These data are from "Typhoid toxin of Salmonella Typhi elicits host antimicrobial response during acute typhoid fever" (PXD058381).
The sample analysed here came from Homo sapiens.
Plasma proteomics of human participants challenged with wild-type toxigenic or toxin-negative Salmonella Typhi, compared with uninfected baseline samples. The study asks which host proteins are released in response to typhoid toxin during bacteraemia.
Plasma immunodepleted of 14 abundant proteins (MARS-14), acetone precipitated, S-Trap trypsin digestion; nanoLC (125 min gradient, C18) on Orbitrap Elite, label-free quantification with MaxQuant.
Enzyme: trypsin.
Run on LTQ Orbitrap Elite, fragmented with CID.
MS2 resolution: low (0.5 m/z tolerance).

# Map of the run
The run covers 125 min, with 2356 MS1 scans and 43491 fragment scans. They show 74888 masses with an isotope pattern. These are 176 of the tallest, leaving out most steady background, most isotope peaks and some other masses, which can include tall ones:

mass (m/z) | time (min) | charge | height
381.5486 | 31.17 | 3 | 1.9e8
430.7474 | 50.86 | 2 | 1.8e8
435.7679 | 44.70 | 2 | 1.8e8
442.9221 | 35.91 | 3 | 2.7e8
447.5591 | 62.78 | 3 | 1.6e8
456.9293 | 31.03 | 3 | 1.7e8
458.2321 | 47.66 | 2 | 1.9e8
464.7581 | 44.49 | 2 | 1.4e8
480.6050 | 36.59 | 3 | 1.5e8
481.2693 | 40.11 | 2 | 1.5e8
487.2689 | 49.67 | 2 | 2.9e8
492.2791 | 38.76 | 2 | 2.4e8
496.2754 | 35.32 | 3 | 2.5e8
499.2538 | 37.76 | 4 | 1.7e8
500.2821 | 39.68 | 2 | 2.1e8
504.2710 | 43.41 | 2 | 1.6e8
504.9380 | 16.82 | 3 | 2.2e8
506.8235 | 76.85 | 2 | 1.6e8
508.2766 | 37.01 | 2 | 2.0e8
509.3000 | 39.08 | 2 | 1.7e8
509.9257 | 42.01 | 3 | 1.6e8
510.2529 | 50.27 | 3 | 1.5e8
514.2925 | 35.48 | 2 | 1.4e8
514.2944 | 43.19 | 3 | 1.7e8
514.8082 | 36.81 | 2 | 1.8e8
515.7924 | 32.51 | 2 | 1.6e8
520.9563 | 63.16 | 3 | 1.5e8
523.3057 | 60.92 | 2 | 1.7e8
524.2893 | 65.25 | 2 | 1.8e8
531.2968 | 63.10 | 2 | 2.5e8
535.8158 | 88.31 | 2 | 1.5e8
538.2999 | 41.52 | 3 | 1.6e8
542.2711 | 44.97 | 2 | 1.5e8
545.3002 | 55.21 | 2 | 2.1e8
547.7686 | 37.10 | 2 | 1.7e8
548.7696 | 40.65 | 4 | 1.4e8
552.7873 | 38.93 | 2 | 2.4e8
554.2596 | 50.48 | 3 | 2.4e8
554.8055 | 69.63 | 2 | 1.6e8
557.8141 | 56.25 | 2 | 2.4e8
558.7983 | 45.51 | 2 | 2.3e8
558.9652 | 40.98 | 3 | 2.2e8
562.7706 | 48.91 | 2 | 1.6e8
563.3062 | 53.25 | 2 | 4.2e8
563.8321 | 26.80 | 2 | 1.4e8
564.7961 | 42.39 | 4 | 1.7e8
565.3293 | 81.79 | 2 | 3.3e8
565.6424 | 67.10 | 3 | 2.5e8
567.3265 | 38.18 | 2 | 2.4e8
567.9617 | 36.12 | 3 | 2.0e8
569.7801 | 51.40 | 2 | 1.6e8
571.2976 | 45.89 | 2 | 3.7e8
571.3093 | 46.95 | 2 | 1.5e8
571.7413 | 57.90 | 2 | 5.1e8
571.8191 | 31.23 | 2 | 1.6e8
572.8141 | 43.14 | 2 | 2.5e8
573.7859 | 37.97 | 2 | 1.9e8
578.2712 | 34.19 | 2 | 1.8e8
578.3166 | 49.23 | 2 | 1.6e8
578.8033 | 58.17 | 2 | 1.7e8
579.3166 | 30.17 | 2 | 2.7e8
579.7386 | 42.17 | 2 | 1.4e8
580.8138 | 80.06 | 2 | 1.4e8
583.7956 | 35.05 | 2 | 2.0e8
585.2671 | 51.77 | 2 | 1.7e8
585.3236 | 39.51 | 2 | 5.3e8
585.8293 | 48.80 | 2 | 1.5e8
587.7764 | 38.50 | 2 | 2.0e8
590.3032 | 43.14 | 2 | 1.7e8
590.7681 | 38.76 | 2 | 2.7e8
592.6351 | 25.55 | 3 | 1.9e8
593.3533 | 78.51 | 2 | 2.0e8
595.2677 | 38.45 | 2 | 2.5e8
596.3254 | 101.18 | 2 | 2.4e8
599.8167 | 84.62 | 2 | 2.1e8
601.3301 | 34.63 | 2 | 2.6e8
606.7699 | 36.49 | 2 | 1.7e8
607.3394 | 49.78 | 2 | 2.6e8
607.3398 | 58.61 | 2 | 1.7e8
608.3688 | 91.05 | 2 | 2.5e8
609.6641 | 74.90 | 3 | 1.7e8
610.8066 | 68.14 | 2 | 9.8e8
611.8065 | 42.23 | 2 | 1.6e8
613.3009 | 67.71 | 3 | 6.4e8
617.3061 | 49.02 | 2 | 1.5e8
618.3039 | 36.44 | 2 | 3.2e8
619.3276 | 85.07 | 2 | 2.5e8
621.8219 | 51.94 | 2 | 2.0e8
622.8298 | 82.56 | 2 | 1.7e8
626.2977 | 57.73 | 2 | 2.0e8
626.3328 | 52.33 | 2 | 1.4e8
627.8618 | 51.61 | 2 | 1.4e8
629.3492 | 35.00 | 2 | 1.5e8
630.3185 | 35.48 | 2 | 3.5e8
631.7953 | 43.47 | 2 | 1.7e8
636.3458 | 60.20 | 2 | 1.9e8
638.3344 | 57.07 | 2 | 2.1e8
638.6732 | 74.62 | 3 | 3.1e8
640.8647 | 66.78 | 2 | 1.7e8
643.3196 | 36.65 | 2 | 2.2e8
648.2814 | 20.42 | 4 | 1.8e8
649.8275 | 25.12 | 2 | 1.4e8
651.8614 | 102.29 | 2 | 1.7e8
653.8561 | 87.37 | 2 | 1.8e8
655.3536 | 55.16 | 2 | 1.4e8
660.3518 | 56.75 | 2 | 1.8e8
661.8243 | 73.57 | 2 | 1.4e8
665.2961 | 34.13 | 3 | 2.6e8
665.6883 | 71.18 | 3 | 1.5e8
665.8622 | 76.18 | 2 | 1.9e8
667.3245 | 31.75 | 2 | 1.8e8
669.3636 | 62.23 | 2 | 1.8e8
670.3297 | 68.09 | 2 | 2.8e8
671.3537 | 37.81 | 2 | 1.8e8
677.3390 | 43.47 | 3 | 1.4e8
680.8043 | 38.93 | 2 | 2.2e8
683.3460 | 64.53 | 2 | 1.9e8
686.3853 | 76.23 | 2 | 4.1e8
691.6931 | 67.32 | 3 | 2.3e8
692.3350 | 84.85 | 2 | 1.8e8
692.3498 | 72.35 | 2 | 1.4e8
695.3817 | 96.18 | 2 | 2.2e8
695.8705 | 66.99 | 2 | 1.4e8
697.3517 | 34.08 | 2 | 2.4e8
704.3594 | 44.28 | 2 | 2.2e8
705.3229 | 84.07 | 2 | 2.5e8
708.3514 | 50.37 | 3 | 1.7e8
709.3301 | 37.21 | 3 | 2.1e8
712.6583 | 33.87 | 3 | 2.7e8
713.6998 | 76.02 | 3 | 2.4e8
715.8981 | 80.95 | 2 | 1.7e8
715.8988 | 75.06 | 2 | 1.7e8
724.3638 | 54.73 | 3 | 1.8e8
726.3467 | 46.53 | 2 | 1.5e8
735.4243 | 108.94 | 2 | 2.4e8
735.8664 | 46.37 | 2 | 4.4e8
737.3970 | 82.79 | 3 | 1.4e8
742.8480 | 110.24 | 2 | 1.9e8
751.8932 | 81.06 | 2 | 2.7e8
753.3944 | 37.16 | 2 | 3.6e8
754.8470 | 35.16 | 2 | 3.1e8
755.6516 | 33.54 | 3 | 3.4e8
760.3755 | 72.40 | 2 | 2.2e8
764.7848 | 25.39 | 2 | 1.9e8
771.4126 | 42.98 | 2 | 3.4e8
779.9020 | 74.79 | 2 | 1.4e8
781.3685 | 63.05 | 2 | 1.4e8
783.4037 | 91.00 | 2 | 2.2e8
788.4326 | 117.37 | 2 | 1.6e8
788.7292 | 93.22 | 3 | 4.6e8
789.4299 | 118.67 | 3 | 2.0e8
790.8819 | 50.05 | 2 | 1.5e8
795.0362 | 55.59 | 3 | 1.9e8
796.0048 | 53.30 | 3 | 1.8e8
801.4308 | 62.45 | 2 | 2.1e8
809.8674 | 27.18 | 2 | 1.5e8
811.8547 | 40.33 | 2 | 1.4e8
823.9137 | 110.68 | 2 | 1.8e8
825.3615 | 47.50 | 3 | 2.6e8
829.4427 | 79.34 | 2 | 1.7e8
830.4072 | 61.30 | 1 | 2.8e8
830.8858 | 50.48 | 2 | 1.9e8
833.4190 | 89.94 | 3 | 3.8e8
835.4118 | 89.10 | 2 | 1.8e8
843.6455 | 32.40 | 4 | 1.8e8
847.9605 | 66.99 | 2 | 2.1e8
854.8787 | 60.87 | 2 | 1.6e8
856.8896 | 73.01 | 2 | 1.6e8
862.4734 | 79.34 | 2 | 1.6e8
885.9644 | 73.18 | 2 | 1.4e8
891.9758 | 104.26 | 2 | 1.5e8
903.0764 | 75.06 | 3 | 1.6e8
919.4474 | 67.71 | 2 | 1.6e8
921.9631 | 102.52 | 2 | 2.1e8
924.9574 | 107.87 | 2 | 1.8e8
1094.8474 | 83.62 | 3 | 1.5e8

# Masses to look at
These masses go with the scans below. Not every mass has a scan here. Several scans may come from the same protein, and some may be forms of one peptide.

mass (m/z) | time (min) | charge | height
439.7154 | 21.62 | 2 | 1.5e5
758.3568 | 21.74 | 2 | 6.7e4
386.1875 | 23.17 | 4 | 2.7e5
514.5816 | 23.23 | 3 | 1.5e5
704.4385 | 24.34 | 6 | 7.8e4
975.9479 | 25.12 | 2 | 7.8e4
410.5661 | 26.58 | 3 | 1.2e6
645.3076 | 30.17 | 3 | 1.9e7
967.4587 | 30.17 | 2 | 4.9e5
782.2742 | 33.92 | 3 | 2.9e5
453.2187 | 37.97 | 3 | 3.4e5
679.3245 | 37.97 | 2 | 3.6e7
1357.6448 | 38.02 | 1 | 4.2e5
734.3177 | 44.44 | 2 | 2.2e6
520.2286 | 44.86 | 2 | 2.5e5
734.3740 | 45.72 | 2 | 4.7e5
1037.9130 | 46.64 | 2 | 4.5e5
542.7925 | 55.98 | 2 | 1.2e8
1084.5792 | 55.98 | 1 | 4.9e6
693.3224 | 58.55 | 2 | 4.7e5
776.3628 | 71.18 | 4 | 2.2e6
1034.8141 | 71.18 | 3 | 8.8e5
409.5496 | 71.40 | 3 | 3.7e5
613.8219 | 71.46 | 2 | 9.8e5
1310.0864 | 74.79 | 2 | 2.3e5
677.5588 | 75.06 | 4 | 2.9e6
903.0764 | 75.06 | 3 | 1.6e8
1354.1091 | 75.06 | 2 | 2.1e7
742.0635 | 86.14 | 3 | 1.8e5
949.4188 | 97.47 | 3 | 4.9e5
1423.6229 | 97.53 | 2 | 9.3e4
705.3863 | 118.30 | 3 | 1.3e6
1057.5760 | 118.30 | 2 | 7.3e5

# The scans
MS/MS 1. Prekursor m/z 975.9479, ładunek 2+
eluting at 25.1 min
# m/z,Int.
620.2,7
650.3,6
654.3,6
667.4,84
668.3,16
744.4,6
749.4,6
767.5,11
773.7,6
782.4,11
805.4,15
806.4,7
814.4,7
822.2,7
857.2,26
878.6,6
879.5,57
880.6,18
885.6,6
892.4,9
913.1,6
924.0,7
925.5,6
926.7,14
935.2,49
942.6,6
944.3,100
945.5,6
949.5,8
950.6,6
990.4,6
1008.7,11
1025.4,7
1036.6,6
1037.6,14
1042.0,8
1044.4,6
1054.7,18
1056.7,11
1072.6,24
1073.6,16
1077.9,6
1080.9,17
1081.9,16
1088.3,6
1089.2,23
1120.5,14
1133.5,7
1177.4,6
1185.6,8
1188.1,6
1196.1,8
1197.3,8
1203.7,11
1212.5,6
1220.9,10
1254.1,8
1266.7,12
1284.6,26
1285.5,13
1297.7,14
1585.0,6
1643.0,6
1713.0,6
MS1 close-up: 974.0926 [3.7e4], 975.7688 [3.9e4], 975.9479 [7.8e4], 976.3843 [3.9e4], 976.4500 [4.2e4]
Putative peptide: HTASAWLM[Oxidation]SAPN[Deamidated]SGPHNR
Assignment confidence: 85%
Marked peaks:
  667.4 y6
  879.5 y8
  857.2 y16(2+)
  1284.6 b12
  1072.6 b10
  880.6 y8 13C
  668.3 y6 13C
  1073.6 b10 13C
  1037.6 y10
  1297.7 y12
  1285.5 b12 13C
  1266.7 b12-H2O
  782.4 y7
  767.5 b7
  1713.0 y16
  654.3 b6
  749.4 b7-H2O
  650.3 y6-NH3

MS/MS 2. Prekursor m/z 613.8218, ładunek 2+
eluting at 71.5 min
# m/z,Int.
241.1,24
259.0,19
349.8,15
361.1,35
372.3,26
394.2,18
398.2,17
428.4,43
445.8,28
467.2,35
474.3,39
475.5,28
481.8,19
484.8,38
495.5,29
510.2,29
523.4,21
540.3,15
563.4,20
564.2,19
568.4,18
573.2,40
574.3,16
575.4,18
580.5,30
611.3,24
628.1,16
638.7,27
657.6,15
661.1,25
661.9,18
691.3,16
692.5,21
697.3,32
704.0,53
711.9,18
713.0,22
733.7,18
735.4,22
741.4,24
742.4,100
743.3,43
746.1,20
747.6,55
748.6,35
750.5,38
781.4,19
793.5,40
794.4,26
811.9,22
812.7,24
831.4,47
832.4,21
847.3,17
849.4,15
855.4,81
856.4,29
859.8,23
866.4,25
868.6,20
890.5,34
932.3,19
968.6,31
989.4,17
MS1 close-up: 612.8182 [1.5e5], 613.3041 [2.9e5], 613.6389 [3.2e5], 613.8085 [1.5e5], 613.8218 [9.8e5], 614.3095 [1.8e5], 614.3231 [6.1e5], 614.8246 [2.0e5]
Putative peptide: EEILMHLWR
Assignment confidence: 99%
Marked peaks:
  742.4 y5
  855.4 y6
  743.3 y5 13C
  428.4 y6(2+)
  474.3 y3
  484.8 y7(2+)
  361.1 y2
  467.2 b4-H2O
  968.6 y7
  856.4 y6 13C
  372.3 b3
  866.4 b7
  611.3 y4
  241.1 b2-H2O
  735.4 b6-H2O
  259.0 b2

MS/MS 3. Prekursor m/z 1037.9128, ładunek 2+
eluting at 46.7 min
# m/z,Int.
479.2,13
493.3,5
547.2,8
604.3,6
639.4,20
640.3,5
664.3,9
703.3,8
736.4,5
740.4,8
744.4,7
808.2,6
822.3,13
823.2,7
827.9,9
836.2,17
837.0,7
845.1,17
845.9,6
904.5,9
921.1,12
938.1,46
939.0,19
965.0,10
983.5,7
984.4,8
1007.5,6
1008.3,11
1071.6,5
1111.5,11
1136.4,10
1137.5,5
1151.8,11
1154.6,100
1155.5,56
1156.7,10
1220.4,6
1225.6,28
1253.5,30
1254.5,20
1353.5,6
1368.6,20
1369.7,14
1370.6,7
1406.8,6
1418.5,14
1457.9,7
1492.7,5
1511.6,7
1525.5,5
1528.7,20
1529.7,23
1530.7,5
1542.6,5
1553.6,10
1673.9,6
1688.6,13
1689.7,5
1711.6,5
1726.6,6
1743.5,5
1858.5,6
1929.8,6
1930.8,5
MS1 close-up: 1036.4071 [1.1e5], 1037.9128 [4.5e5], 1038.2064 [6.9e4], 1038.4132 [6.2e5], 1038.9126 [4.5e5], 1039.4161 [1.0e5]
Putative peptide: SLGEC[Carbamidomethyl]C[Carbamidomethyl]DVEDST[Dehydrated]TC[Carbamidomethyl]FNAK
Assignment confidence: 35%
Other possibilities: SLGEC[Carbamidomethyl]C[Carbamidomethyl]DVEDSTT[Dehydrated]C[Carbamidomethyl]FNAK (confidence 25%); SLGEC[Carbamidomethyl]C[Carbamidomethyl]DVED[Dehydrated]STTC[Carbamidomethyl]FNAK (confidence 20%); SLGEC[Carbamidomethyl]C[Carbamidomethyl]DVEDS[Dehydrated]TTC[Carbamidomethyl]FNAK (confidence 10%)
The doubt is over which residue is modified.
Marked peaks under the best match:
  1154.6 y10
  1155.5 y10 13C
  938.1 y16(2+)
  1253.5 y11
  1529.7 y13 13C
  639.4 y5
  1528.7 y13
  1368.6 y12
  1254.5 y11 13C
  845.1 y14(2+)
  1418.5 b13-H2O
  1369.7 y12 13C
  822.3 b7
  1688.6 y14
  479.2 y4
  921.1 b8
  1008.3 y9-NH3
  1136.4 y10-H2O
  740.4 y6
  547.2 b5
  1511.6 y13-NH3
  1726.6 b15-NH3
  1007.5 y9-H2O
  1743.5 b15
  1689.7 y14 13C
  640.3 y5 13C

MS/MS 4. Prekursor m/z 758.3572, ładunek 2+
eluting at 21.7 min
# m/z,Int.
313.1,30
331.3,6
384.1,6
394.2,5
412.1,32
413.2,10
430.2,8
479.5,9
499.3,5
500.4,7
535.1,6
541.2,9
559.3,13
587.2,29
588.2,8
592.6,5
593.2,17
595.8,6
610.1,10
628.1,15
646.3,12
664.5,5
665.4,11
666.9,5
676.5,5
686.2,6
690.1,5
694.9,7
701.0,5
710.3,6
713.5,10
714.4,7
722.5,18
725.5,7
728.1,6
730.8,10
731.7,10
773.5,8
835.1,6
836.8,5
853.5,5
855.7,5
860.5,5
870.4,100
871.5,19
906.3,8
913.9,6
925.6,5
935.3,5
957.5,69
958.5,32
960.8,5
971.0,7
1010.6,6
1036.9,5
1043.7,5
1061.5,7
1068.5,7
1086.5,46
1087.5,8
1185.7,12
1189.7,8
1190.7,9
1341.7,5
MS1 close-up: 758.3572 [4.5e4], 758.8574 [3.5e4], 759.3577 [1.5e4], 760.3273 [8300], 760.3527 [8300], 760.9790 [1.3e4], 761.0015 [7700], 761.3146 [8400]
Putative peptide: [Formyl]-SAGSVESPSVSSTHR
Assignment confidence: 85%
Marked peaks:
  870.4 y8
  957.5 y9
  1086.5 y10
  412.1 b5-H2O
  958.5 y9 13C
  313.1 b4-H2O
  587.2 y5
  871.5 y8 13C
  593.2 y11(2+)
  559.3 b6
  646.3 b7
  1185.7 y11
  665.4 y13(2+)
  413.2 y3
  541.2 b6-H2O
  479.5 y9(2+)
  588.2 y5 13C
  430.2 b5
  1087.5 y10 13C
  773.5 y7
  500.4 y4
  1068.5 y10-H2O
  686.2 y6
  701.0 y14(2+)
  853.5 y8-NH3
  1341.7 b14

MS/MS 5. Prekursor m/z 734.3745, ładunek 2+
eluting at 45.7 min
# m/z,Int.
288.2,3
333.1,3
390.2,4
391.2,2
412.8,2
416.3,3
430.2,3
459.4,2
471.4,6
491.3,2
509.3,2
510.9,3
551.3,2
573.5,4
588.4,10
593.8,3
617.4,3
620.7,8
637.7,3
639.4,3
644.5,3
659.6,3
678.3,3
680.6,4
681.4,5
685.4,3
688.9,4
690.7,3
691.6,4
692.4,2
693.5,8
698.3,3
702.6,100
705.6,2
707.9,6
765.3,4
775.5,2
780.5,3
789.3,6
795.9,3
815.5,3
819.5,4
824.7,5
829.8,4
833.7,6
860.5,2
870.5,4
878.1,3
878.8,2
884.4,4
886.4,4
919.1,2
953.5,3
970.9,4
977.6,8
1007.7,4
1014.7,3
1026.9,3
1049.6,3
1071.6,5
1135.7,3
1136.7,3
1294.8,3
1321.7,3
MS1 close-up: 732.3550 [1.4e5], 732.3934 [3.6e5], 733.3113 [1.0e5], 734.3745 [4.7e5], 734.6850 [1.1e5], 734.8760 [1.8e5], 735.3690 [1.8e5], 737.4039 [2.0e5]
Putative peptide: IDRFM[Oxidation]QAVTGWK
Assignment confidence: 90%
Marked peaks:
  977.6 b8
  390.2 y3
  1135.7 b10
  1321.7 b11
  333.1 y2
  860.5 b7-H2O
  491.3 y4

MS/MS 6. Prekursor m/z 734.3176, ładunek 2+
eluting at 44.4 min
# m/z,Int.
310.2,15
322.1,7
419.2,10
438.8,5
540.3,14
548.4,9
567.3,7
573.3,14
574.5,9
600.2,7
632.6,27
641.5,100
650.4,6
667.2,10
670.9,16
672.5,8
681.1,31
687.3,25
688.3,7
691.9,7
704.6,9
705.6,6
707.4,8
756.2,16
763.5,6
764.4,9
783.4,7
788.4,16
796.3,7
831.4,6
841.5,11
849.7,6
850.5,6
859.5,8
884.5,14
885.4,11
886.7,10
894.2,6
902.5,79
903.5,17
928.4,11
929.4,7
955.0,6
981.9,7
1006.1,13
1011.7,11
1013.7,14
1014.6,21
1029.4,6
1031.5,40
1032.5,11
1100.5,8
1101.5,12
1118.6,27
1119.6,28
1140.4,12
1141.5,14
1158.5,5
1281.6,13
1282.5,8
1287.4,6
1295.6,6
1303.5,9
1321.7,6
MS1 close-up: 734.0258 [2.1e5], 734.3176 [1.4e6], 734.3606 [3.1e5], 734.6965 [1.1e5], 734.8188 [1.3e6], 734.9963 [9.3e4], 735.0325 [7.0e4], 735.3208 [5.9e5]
Putative peptide: ADYSENTFTEYK
Assignment confidence: 99%
Marked peaks:
  641.5 y10(2+)
  902.5 y7
  1031.5 y8
  1118.6 y9
  687.3 y5
  903.5 y7 13C
  788.4 y6
  310.2 y2
  540.3 y4
  884.5 y7-H2O
  1141.5 b10-NH3
  1281.6 y10
  1101.5 y9-NH3
  1032.5 y8 13C
  928.4 b8
  419.2 b4-H2O
  1303.5 b11-H2O
  1282.5 y10 13C
  1100.5 y9-H2O
  688.3 y5 13C
  322.1 a3
  929.4 b8 13C
  1321.7 b11
  1029.4 b9
  1158.5 b10

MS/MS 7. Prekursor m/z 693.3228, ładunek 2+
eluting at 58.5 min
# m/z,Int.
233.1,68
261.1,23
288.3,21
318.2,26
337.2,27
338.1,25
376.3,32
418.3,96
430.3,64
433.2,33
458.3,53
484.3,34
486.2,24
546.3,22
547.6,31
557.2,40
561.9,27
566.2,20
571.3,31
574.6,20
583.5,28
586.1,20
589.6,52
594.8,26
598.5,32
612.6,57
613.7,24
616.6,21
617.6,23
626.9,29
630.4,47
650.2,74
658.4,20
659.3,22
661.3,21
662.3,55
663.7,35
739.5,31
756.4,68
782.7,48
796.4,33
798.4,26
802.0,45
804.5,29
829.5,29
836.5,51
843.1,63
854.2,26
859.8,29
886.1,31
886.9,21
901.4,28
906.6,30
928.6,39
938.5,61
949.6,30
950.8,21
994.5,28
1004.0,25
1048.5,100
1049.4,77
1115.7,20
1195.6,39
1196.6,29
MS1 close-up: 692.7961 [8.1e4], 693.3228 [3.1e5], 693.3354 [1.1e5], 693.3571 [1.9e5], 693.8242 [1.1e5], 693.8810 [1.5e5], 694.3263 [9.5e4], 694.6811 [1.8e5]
Putative peptide: [Formyl]-GC[Carbamidomethyl]PDVQASLPDAK
Assignment confidence: 90%
Marked peaks:
  756.4 b7
  430.3 y4
  938.5 b9-H2O
  458.3 b4
  630.4 y6
  557.2 b5
  928.6 y9
  829.5 y8

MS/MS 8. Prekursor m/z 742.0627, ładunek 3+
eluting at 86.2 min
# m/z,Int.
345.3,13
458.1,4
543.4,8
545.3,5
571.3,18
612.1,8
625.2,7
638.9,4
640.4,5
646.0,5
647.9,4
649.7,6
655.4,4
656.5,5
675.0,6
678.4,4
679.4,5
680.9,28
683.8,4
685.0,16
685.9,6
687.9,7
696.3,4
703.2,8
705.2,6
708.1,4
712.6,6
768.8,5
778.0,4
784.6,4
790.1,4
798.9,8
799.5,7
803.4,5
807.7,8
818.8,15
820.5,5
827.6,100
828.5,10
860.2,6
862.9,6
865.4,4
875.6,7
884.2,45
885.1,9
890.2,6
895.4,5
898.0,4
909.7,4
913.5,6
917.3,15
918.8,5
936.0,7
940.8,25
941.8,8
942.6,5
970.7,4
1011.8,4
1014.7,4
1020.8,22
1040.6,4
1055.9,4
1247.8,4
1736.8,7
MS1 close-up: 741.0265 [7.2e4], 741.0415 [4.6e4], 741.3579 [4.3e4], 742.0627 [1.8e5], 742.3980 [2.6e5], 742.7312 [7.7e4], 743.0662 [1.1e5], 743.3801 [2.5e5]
Putative peptide: LAC[Carbamidomethyl]LIGVEGGHSLDNSLSILR
Assignment confidence: 99%
Marked peaks:
  827.6 y16(2+)
  884.2 y17(2+)
  680.9 y19(3+)
  940.8 y18(2+)
  1020.8 y19(2+)
  571.3 b5
  685.0 y13(2+)
  818.8 y16-H2O(2+) or y16-NH3(2+)
  917.3 y8
  345.3 b3
  798.9 y15(2+)
  1736.8 b17
  913.5 b9
  768.8 b15(2+)
  656.5 y12(2+)
  895.4 b9-H2O
  1055.9 y20(2+)
  458.1 b4

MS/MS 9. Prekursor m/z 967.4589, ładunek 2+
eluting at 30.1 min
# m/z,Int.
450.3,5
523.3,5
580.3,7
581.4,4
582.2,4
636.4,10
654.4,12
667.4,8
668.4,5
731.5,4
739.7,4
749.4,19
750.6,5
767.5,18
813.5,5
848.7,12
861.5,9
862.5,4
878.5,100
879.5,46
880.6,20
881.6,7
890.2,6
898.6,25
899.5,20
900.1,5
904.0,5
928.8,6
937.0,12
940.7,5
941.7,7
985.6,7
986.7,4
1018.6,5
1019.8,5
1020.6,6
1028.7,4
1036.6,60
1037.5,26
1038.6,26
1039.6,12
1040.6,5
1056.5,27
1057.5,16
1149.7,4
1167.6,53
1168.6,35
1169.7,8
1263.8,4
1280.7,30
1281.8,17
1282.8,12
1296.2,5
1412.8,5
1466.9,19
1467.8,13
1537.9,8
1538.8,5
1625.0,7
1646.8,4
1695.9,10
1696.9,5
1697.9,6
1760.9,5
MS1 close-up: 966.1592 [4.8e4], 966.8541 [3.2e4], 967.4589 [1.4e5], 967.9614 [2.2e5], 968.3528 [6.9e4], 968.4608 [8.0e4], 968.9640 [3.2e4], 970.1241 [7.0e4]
Compared with scan 1, the neutral mass is about 16.98 Da lighter. The peaks in common include scan 1's b6, b7 and y6. Moved by the same mass, divided by the ion's charge: that scan's y12 to 1280.7, y16 to 1695.9, y16(2+) to 848.7.
Putative peptide: HTASAWLMSAPNSGPHNR
Assignment confidence: 99%
Marked peaks:
  878.5 y8
  1036.6 y10
  1167.6 y11
  879.5 y8 13C
  1168.6 y11 13C
  1280.7 y12
  1056.5 b10
  1038.6 b10-H2O
  1037.5 y10 13C
  898.6 b8
  749.4 b7-H2O
  1466.9 y13
  767.5 b7
  1281.8 y12 13C
  1057.5 b10 13C
  1467.8 y13 13C
  848.7 y16(2+)
  1039.6 b10-H2O 13C
  654.4 b6
  636.4 b6-H2O
  1695.9 y16
  861.5 y8-NH3
  1537.9 y14
  667.4 y6
  985.6 b9
  1625.0 y15
  580.3 y5
  1538.8 y14 13C
  523.3 y4
  1696.9 y16 13C
  750.6 b7-H2O 13C
  450.3 b5-H2O
  1018.6 y10-H2O
  1149.7 y11-H2O
  862.5 y8-NH3 13C
  986.7 b9 13C
  739.7 a7

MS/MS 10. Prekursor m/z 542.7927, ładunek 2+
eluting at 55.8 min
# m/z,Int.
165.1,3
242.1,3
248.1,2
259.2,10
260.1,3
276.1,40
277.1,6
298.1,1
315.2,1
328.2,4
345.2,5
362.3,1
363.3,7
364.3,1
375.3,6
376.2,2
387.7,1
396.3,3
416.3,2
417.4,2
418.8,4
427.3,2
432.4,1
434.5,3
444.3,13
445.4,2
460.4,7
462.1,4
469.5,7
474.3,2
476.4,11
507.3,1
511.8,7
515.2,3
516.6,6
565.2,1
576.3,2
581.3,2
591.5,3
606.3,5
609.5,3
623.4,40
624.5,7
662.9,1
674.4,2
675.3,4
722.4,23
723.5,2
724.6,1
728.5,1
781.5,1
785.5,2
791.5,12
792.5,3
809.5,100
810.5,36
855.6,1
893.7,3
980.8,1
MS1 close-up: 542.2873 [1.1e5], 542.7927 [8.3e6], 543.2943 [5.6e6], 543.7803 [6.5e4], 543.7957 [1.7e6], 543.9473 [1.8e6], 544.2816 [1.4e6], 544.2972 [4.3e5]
Putative peptide: FQSVFTVTR
Assignment confidence: 99%
Marked peaks:
  809.5 y7
  276.1 y2 or b2
  623.4 y5
  810.5 y7 13C
  722.4 y6
  444.3 b4-H2O
  791.5 b7-H2O or y7-H2O
  476.4 y4
  259.2 b2-NH3 or y2-NH3
  624.5 y5 13C
  363.3 b3
  469.5 y8(2+)
  375.3 y3
  345.2 b3-H2O
  462.1 b4
  609.5 b5
  591.5 b5-H2O
  445.4 b4-H2O 13C
  248.1 a2
  723.5 y6 13C
  376.2 y3 13C
  364.3 b3 13C

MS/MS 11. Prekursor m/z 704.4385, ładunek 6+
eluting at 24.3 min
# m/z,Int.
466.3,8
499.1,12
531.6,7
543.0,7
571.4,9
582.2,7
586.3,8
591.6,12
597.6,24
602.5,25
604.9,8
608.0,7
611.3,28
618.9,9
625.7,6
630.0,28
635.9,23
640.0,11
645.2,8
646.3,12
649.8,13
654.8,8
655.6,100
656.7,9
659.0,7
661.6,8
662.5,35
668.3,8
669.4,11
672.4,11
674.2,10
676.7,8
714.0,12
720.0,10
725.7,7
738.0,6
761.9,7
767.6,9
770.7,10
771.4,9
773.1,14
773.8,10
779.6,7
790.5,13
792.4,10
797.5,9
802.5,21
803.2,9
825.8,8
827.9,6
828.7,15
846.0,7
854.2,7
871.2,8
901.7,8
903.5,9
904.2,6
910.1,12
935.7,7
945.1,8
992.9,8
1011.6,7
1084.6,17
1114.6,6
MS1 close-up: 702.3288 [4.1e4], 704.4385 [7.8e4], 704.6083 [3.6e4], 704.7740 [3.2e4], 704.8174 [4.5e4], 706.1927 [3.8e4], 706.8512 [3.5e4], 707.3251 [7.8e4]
Putative peptide: TLDHDRC[Carbamidomethyl]DQHTDC[Carbamidomethyl]YSC[Carbamidomethyl]TANTNDC[Carbamidomethyl]HWC[Carbamidomethyl]NDHC[Carbamidomethyl]VPR selected as M+1
Assignment confidence: 60%
Marked peaks:
  640.0 b10(2+)
  571.4 b9(2+)
  668.3 y5
  992.9 y15(2+)
  582.2 b5
  827.9 b13(2+)

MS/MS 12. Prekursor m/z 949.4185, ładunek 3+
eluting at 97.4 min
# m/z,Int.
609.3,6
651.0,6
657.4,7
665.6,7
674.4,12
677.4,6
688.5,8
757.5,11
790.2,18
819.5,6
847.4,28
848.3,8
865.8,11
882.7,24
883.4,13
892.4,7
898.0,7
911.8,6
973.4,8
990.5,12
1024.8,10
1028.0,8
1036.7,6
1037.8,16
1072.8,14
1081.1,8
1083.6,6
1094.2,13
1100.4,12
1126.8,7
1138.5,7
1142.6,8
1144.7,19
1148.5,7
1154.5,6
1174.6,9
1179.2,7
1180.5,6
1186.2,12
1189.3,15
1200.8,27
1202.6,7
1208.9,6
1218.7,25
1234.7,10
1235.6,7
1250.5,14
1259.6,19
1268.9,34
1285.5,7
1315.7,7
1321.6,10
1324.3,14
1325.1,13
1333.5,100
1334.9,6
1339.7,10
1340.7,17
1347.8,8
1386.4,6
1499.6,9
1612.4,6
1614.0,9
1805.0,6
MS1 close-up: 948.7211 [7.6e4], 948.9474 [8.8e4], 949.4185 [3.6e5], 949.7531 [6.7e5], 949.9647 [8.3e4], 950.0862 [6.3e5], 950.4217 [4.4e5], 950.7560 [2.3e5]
Putative peptide: ELSSFIDKGQELC[Carbamidomethyl]ADYSENTFTEY
Assignment confidence: 99%
Marked peaks:
  1333.5 b23(2+)
  1268.9 b22(2+)
  847.4 b15(2+)
  1144.7 b20(2+)
  790.2 b14(2+)
  1324.3 b23-H2O(2+)
  1094.2 b19(2+)
  674.4 b12(2+)
  990.5 y8
  1321.6 y11-H2O
  1234.7 b11
  1339.7 y11
  1499.6 y12
  1347.8 b12
  973.4 y8-NH3
  1235.6 b11 13C
  892.4 a8
  677.4 b6

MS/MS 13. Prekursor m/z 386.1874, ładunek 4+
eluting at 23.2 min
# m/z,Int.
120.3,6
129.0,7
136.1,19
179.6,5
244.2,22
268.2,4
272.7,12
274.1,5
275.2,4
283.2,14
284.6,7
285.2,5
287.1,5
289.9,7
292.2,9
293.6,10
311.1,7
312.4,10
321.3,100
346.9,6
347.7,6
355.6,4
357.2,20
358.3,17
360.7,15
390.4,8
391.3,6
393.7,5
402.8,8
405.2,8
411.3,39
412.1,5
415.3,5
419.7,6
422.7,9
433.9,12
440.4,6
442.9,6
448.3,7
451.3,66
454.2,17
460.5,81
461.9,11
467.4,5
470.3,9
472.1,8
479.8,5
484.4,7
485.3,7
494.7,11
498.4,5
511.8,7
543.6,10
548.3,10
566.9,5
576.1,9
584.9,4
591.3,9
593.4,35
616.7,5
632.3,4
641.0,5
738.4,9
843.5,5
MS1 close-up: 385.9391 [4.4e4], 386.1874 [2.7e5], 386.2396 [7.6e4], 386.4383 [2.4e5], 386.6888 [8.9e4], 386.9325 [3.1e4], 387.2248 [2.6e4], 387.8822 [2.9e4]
Putative peptide: YFHHNSDFHIPK
Assignment confidence: 99%
Marked peaks:
  321.3 y5(2+)
  460.5 y11(3+)
  451.3 b7(2+)
  411.3 y10(3+)
  593.4 b9(2+)
  244.2 y2
  357.2 y3
  136.1 imm. Y
  283.2 a2
  433.9 b10(3+)
  422.7 y7(2+)
  470.3 y8-H2O(2+)
  738.4 y6-H2O
  448.3 b3
  311.1 b2
  843.5 y7
  393.7 b6(2+)

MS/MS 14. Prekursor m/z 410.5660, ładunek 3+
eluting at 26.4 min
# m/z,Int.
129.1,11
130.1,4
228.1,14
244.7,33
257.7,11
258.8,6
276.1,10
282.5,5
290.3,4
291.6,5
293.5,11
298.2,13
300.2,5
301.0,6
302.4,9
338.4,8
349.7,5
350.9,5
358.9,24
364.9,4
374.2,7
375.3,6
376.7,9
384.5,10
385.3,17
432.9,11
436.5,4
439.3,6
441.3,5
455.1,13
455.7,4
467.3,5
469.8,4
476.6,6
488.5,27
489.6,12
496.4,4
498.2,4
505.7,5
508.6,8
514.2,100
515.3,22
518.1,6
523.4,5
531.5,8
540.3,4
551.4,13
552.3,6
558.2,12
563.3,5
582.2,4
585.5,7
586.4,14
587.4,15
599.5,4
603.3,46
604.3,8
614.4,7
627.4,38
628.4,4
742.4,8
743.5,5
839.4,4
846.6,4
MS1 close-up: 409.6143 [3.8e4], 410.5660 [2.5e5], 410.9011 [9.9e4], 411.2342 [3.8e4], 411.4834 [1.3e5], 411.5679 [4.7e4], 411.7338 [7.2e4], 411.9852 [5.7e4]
Putative peptide: EKQQVKDVQK
Assignment confidence: 25%
Marked peaks:
  514.2 b4
  358.9 y6(2+)
  515.3 b4 13C
  298.2 b5-H2O(2+)
  257.7 b4(2+)
  374.2 y3

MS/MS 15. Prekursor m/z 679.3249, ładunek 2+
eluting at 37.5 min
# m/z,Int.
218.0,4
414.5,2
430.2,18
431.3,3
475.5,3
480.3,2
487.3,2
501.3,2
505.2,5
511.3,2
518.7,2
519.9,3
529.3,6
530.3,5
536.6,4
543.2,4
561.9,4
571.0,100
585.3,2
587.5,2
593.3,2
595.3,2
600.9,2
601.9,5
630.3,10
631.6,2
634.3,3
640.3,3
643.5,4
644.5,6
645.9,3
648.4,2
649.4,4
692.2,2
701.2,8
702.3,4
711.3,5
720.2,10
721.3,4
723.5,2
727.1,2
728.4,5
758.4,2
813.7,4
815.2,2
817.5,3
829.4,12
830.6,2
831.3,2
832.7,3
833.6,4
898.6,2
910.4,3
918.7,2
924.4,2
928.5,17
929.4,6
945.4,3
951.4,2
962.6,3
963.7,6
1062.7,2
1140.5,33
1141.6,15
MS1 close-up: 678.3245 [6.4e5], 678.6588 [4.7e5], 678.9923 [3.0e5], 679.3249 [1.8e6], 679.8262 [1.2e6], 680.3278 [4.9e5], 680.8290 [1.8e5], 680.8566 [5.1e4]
Compared with scan 7, the neutral mass is about 28.00 Da lighter. Shared peaks include scan 7's y6 and y8. Shifted by that mass: scan 7's b5 to 529.3, b7 to 728.4.
Putative peptide: GC[Carbamidomethyl]PDVQASLPDAK
Assignment confidence: 99%
Marked peaks:
  571.0 y11(2+)
  1140.5 y11 or b11
  430.2 y4 or b4
  928.5 y9 or b9
  829.4 y8
  630.3 y6
  701.2 y7
  529.3 b5
  728.4 b7
  711.3 b7-NH3
  702.3 y7 13C
  543.2 y5
  640.3 b6-NH3
  511.3 b5-H2O
  815.2 b8
  501.3 a5

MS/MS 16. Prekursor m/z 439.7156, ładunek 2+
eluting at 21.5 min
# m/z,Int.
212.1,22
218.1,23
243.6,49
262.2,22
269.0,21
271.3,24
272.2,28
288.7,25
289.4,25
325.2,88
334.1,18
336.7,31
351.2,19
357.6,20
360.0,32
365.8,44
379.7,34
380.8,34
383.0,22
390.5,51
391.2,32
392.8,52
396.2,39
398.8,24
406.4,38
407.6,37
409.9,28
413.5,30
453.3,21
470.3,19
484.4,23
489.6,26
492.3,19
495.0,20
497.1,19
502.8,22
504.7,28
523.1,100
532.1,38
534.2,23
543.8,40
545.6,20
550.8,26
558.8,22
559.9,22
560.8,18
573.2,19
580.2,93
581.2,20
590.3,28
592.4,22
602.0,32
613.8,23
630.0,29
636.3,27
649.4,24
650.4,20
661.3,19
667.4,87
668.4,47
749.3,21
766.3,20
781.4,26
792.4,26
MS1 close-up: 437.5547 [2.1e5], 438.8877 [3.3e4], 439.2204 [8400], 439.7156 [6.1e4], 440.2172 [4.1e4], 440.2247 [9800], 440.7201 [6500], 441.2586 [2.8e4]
Compared with scan 9, the neutral mass is about 1055.49 Da lighter. Shared peaks include scan 9's y4, y5 and y6.
Putative peptide: PNSGPHNR
Assignment confidence: 99%
Marked peaks:
  523.1 y4
  580.2 y5
  667.4 y6
  668.4 y6 13C
  391.2 y7(2+)
  272.2 y2-NH3
  590.3 b6
  781.4 y7
  212.1 b2
  262.2 y4(2+)
  453.3 b5
  581.2 y5 13C
  573.2 b6-NH3

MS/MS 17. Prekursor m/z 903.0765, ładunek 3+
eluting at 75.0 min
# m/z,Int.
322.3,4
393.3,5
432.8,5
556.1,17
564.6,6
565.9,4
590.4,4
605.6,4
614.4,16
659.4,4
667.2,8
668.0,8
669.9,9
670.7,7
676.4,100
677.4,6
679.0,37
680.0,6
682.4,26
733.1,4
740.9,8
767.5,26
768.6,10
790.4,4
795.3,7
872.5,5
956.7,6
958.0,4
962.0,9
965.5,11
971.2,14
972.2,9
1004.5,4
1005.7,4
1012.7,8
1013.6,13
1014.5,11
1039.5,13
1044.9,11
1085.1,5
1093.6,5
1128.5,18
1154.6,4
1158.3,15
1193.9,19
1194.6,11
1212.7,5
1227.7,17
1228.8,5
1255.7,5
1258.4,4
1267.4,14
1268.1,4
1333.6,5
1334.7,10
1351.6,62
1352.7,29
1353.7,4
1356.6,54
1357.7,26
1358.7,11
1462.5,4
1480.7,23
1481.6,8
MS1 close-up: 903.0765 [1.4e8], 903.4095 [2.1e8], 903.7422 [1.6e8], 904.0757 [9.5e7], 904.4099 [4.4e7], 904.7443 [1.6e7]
Putative peptide: HQPQEFPTYVEPTNDEIC[Carbamidomethyl]EAFR
Assignment confidence: 99%
Marked peaks:
  676.4 y11(2+)
  1351.6 y11
  1356.6 b11
  679.0 b11(2+)
  1352.7 y11 13C
  1357.7 b11 13C
  767.5 b6
  682.4 y5
  1480.7 y12
  1193.9 b20(2+)
  1128.5 b9
  1227.7 b10
  614.4 b10(2+)
  1158.3 b19(2+)
  1267.4 b21(2+)
  971.2 y16(2+)
  1039.5 y8
  1013.6 b17(2+)
  965.5 b8
  1044.9 y17(2+)
  1334.7 y11-NH3
  768.6 b6 13C
  962.0 y16-H2O(2+)
  669.9 b11-H2O(2+)
  740.9 y12(2+)
  1481.6 y12 13C
  795.3 y6
  432.8 b7(2+)
  1228.8 b10 13C
  393.3 y3
  1212.7 y20-H2O(2+)
  1093.6 b18(2+)
  1004.5 b17-H2O(2+)
  322.3 y2
  790.4 y13(2+)

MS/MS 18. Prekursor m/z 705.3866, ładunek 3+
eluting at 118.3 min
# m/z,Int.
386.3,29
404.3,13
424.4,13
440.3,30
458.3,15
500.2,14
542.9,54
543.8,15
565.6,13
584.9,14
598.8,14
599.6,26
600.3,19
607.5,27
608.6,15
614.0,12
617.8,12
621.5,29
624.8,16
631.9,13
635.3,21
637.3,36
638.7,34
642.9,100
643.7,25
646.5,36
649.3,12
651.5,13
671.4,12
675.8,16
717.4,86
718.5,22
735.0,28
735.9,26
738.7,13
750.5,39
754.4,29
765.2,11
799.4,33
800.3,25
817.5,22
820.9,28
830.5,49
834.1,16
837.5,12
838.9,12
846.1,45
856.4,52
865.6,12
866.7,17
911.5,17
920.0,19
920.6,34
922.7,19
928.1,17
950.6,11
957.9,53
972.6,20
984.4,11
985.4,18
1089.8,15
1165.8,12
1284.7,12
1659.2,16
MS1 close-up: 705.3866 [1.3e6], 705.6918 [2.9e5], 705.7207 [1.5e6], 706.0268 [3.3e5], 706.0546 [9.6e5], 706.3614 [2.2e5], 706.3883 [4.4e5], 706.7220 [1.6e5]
Putative peptide: SLPLLM[Oxidation]DSVIQALAELEQK
Assignment confidence: 90%
Marked peaks:
  642.9 b12(2+)
  717.4 y6
  957.9 y17(2+)
  856.4 b16(2+)
  830.5 y7
  646.5 y5
  920.6 b17(2+)
  799.4 b15(2+)
  621.5 y11(2+)
  386.3 y3-H2O
  735.0 b14(2+)
  607.5 b11(2+)
  718.5 y6 13C
  972.6 b9
  911.5 b17-H2O(2+)
  404.3 y3
  1284.7 b12
  671.4 b6

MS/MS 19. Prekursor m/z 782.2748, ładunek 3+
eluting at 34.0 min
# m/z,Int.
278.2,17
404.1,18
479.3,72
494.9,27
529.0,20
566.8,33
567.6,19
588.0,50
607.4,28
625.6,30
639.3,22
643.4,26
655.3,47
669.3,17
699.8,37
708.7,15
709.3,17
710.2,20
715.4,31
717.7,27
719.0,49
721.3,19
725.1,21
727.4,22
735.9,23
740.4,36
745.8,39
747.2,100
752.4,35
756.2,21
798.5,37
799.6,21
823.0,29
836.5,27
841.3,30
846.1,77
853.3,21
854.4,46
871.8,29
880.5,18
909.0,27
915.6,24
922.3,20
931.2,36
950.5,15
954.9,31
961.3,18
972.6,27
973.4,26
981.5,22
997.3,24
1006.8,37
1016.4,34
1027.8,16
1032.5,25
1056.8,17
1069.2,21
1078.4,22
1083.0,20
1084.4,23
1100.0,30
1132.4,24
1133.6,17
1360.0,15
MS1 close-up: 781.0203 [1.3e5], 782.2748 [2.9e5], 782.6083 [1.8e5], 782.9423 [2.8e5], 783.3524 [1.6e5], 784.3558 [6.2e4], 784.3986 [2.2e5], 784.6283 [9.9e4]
Putative peptide: TAC[Carbamidomethyl]GDC[Carbamidomethyl]TSGSSEC[Carbamidomethyl]MWC[Carbamidomethyl]SNM[Oxidation]K
Assignment confidence: 85%
Other possibilities: TAC[Carbamidomethyl]GDC[Carbamidomethyl]TSGSSEC[Carbamidomethyl]M[Oxidation]WC[Carbamidomethyl]SNMK (confidence 5%)
The doubt is over which residue is modified.
Marked peaks under the best match:
  747.2 y12(2+)
  846.1 b15(2+)
  655.3 y5
  1006.8 y17(2+)
  566.8 y8(2+)
  1100.0 b19(2+)
  841.3 y6
  607.4 b12(2+)
  972.6 y7
  1132.4 y8
  997.3 b10
  1084.4 b11
  853.3 b8

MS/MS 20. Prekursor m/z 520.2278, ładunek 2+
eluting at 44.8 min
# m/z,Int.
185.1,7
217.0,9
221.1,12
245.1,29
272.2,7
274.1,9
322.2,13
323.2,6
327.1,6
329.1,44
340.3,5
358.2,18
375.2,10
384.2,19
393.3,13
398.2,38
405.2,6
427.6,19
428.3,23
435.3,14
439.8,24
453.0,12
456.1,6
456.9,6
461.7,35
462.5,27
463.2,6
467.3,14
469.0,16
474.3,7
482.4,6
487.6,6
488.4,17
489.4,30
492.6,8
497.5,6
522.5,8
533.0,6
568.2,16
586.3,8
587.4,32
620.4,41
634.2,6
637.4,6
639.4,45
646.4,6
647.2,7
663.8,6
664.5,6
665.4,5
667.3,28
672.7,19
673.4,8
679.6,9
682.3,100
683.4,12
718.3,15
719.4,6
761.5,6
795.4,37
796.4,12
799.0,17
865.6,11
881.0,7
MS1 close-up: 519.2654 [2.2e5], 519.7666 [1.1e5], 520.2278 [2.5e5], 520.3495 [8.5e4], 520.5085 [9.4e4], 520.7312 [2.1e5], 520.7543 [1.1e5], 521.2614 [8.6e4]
Relative to scan 17, this peptide measures about 1667.77 Da lighter. Shared peaks include that scan's y2, y3, y5 and y6.
Putative peptide: DEIC[Carbamidomethyl]EAFR
Assignment confidence: 99%
Marked peaks:
  682.3 y5
  398.2 y6(2+)
  795.4 y6
  245.1 b2
  358.2 b3
  718.3 b6
  393.3 y3
  322.2 y2
  683.4 y5 13C
  796.4 y6 13C
  375.2 y3-H2O
  217.0 a2
  647.2 b5
  719.4 b6 13C
  340.3 b3-H2O

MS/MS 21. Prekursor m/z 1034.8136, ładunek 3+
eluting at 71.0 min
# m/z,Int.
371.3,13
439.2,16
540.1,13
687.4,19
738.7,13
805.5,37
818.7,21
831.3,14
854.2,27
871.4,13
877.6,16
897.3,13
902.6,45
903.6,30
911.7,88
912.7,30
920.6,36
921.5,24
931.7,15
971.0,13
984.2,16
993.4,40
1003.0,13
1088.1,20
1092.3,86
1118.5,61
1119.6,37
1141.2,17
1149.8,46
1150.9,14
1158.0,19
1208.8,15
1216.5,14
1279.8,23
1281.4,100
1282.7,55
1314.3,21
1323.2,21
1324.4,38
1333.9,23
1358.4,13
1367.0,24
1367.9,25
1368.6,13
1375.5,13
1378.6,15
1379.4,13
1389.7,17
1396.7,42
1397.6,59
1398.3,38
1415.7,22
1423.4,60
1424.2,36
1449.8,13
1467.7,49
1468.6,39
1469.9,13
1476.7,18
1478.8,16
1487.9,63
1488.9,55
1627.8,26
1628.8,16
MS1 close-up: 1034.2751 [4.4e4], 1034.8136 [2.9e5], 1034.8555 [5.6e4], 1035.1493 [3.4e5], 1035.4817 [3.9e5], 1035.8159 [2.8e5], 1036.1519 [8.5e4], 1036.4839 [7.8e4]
Compared with scan 6, the neutral mass is about 1634.80 Da heavier. The peaks in common include scan 6's y4, y5, y7, y9 and y10.
Putative peptide: KELSSFIDKGQELC[Carbamidomethyl]ADYSENTFTEYK
Assignment confidence: 99%
Marked peaks:
  1281.4 y10
  911.7 b16(2+) or y23(3+)
  1092.3 y18(2+)
  1487.9 y25(2+)
  1118.5 y9
  1423.4 y24(2+)
  1397.6 b24(2+)
  1467.7 y12
  1149.8 y19(2+)
  902.6 y7
  1396.7 y11
  993.4 b17(2+)
  1468.6 y12 13C
  805.5 b7
  1119.6 y9 13C
  920.6 b8
  903.6 y7 13C
  854.2 b15(2+)
  1627.8 y13
  1367.0 y23(2+)
  921.5 b8 13C
  1279.8 y21(2+)
  818.7 b14(2+)
  1314.3 y22-H2O(2+)
  1323.2 y22(2+)
  687.4 y5
  1158.0 b20(2+)
  1628.8 y13 13C
  439.2 y3
  1478.8 b25(2+) or y25-H2O(2+)
  984.2 b17-H2O(2+)
  1208.8 b21(2+)
  1378.6 y11-H2O
  371.3 b3
  540.1 y4
  738.7 b13(2+)

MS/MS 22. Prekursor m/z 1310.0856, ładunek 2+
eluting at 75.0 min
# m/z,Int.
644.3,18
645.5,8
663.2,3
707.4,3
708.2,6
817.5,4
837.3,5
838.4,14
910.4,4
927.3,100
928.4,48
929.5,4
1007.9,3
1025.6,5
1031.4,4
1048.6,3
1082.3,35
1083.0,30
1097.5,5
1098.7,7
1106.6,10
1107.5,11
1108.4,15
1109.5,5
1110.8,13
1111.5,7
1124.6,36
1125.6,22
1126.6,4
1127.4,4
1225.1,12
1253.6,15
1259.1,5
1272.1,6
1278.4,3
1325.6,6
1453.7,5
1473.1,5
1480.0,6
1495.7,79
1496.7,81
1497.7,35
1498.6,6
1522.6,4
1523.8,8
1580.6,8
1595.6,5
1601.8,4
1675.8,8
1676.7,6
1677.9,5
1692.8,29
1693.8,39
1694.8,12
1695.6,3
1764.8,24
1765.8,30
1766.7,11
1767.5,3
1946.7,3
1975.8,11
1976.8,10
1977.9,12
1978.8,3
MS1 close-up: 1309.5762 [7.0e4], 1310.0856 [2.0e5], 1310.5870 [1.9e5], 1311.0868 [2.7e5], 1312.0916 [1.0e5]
Putative peptide: NGPMGPPGM[Dioxidation]PGVPGPM[Oxidation]GIPGEPGEEGR
Assignment confidence: 25%
Other possibilities: NGPMGPPGM[Dioxidation]PGVP[Oxidation]GPMGIPGEPGEEGR (confidence 15%)
The doubt is over which residue is modified.
Marked peaks under the best match:
  927.3 y9
  1496.7 y15 13C
  1495.7 y15
  928.4 y9 13C
  1124.6 b12
  1082.3 y22(2+)
  1692.8 b18
  1125.6 b12 13C
  644.3 y6
  1110.8 y23(2+)
  1975.8 b21
  1107.5 b12-NH3
  1976.8 b21 13C
  645.5 y6 13C
  1675.8 b18-NH3
  1676.7 b18-NH3 13C
  708.2 b8
  1097.5 y11
  1522.6 b16
  910.4 y9-NH3
  1278.4 b14

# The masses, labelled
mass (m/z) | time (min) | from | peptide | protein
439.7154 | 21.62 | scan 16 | PNSGPHNR | PGLYRP2
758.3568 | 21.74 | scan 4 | [Formyl]-SAGSVESPSVSSTHR | IGFBP3
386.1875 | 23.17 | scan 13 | YFHHNSDFHIPK | FCGR3B
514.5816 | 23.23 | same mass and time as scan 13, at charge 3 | YFHHNSDFHIPK | FCGR3B
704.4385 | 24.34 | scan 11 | TLDHDRC[Carbamidomethyl]DQHTDC[Carbamidomethyl]YSC[Carbamidomethyl]TANTNDC[Carbamidomethyl]HWC[Carbamidomethyl]NDHC[Carbamidomethyl]VPR selected as M+1 (uncertain) | ATRN, if the peptide is right
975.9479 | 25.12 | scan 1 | HTASAWLM[Oxidation]SAPN[Deamidated]SGPHNR | PGLYRP2
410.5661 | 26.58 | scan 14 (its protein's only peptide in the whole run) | EKQQVKDVQK (only a guess) | BRIX1, if the peptide is right (rests on one peptide)
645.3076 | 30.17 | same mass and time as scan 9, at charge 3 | HTASAWLMSAPNSGPHNR | PGLYRP2
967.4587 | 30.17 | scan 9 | HTASAWLMSAPNSGPHNR | PGLYRP2
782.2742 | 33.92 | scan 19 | TAC[Carbamidomethyl]GDC[Carbamidomethyl]TSGSSEC[Carbamidomethyl]MWC[Carbamidomethyl]SNM[Oxidation]K (site uncertain) | ATRN
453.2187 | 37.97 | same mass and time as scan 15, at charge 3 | GC[Carbamidomethyl]PDVQASLPDAK | PGLYRP2
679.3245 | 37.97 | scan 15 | GC[Carbamidomethyl]PDVQASLPDAK | PGLYRP2
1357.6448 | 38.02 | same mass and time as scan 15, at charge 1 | GC[Carbamidomethyl]PDVQASLPDAK | PGLYRP2
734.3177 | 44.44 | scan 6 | ADYSENTFTEYK | GC
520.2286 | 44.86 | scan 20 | DEIC[Carbamidomethyl]EAFR | GC
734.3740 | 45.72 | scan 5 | IDRFM[Oxidation]QAVTGWK | AGT
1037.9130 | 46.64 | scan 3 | SLGEC[Carbamidomethyl]C[Carbamidomethyl]DVEDST[Dehydrated]TC[Carbamidomethyl]FNAK (site uncertain) | GC
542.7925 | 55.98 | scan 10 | FQSVFTVTR | C1QC
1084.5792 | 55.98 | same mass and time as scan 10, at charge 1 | FQSVFTVTR | C1QC
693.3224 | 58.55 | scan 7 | [Formyl]-GC[Carbamidomethyl]PDVQASLPDAK | PGLYRP2
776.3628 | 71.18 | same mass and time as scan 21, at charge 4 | KELSSFIDKGQELC[Carbamidomethyl]ADYSENTFTEYK | GC
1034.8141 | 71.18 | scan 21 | KELSSFIDKGQELC[Carbamidomethyl]ADYSENTFTEYK | GC
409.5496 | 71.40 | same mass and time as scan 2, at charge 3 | EEILMHLWR | CNDP1
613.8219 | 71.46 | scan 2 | EEILMHLWR | CNDP1
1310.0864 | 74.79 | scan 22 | NGPMGPPGM[Dioxidation]PGVPGPM[Oxidation]GIPGEPGEEGR (only a guess) | C1QC, if the peptide is right
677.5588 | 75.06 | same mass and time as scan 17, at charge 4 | HQPQEFPTYVEPTNDEIC[Carbamidomethyl]EAFR | GC
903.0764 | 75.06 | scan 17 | HQPQEFPTYVEPTNDEIC[Carbamidomethyl]EAFR | GC
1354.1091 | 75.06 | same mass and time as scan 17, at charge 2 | HQPQEFPTYVEPTNDEIC[Carbamidomethyl]EAFR | GC
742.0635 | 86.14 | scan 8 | LAC[Carbamidomethyl]LIGVEGGHSLDNSLSILR | DPEP2
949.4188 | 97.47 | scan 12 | ELSSFIDKGQELC[Carbamidomethyl]ADYSENTFTEY | GC
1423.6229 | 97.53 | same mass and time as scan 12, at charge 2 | ELSSFIDKGQELC[Carbamidomethyl]ADYSENTFTEY | GC
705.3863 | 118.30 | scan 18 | SLPLLM[Oxidation]DSVIQALAELEQK | PGLYRP2
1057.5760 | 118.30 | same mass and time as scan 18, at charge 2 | SLPLLM[Oxidation]DSVIQALAELEQK | PGLYRP2

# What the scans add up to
- Scans 1, 7, 9, 15, 16 and 18: 4 peptides of N-acetylmuramoyl-L-alanine amidase (PGLYRP2, Q96PD5). These scans cover residues 22-40, 48-65 and 195-207 of its 576 residues.
- Scans 3, 6, 12, 17, 20 and 21: 6 peptides of Vitamin D-binding protein (GC, P02774). These scans cover residues 128-149, 371-388 and 394-419 of its 474 residues.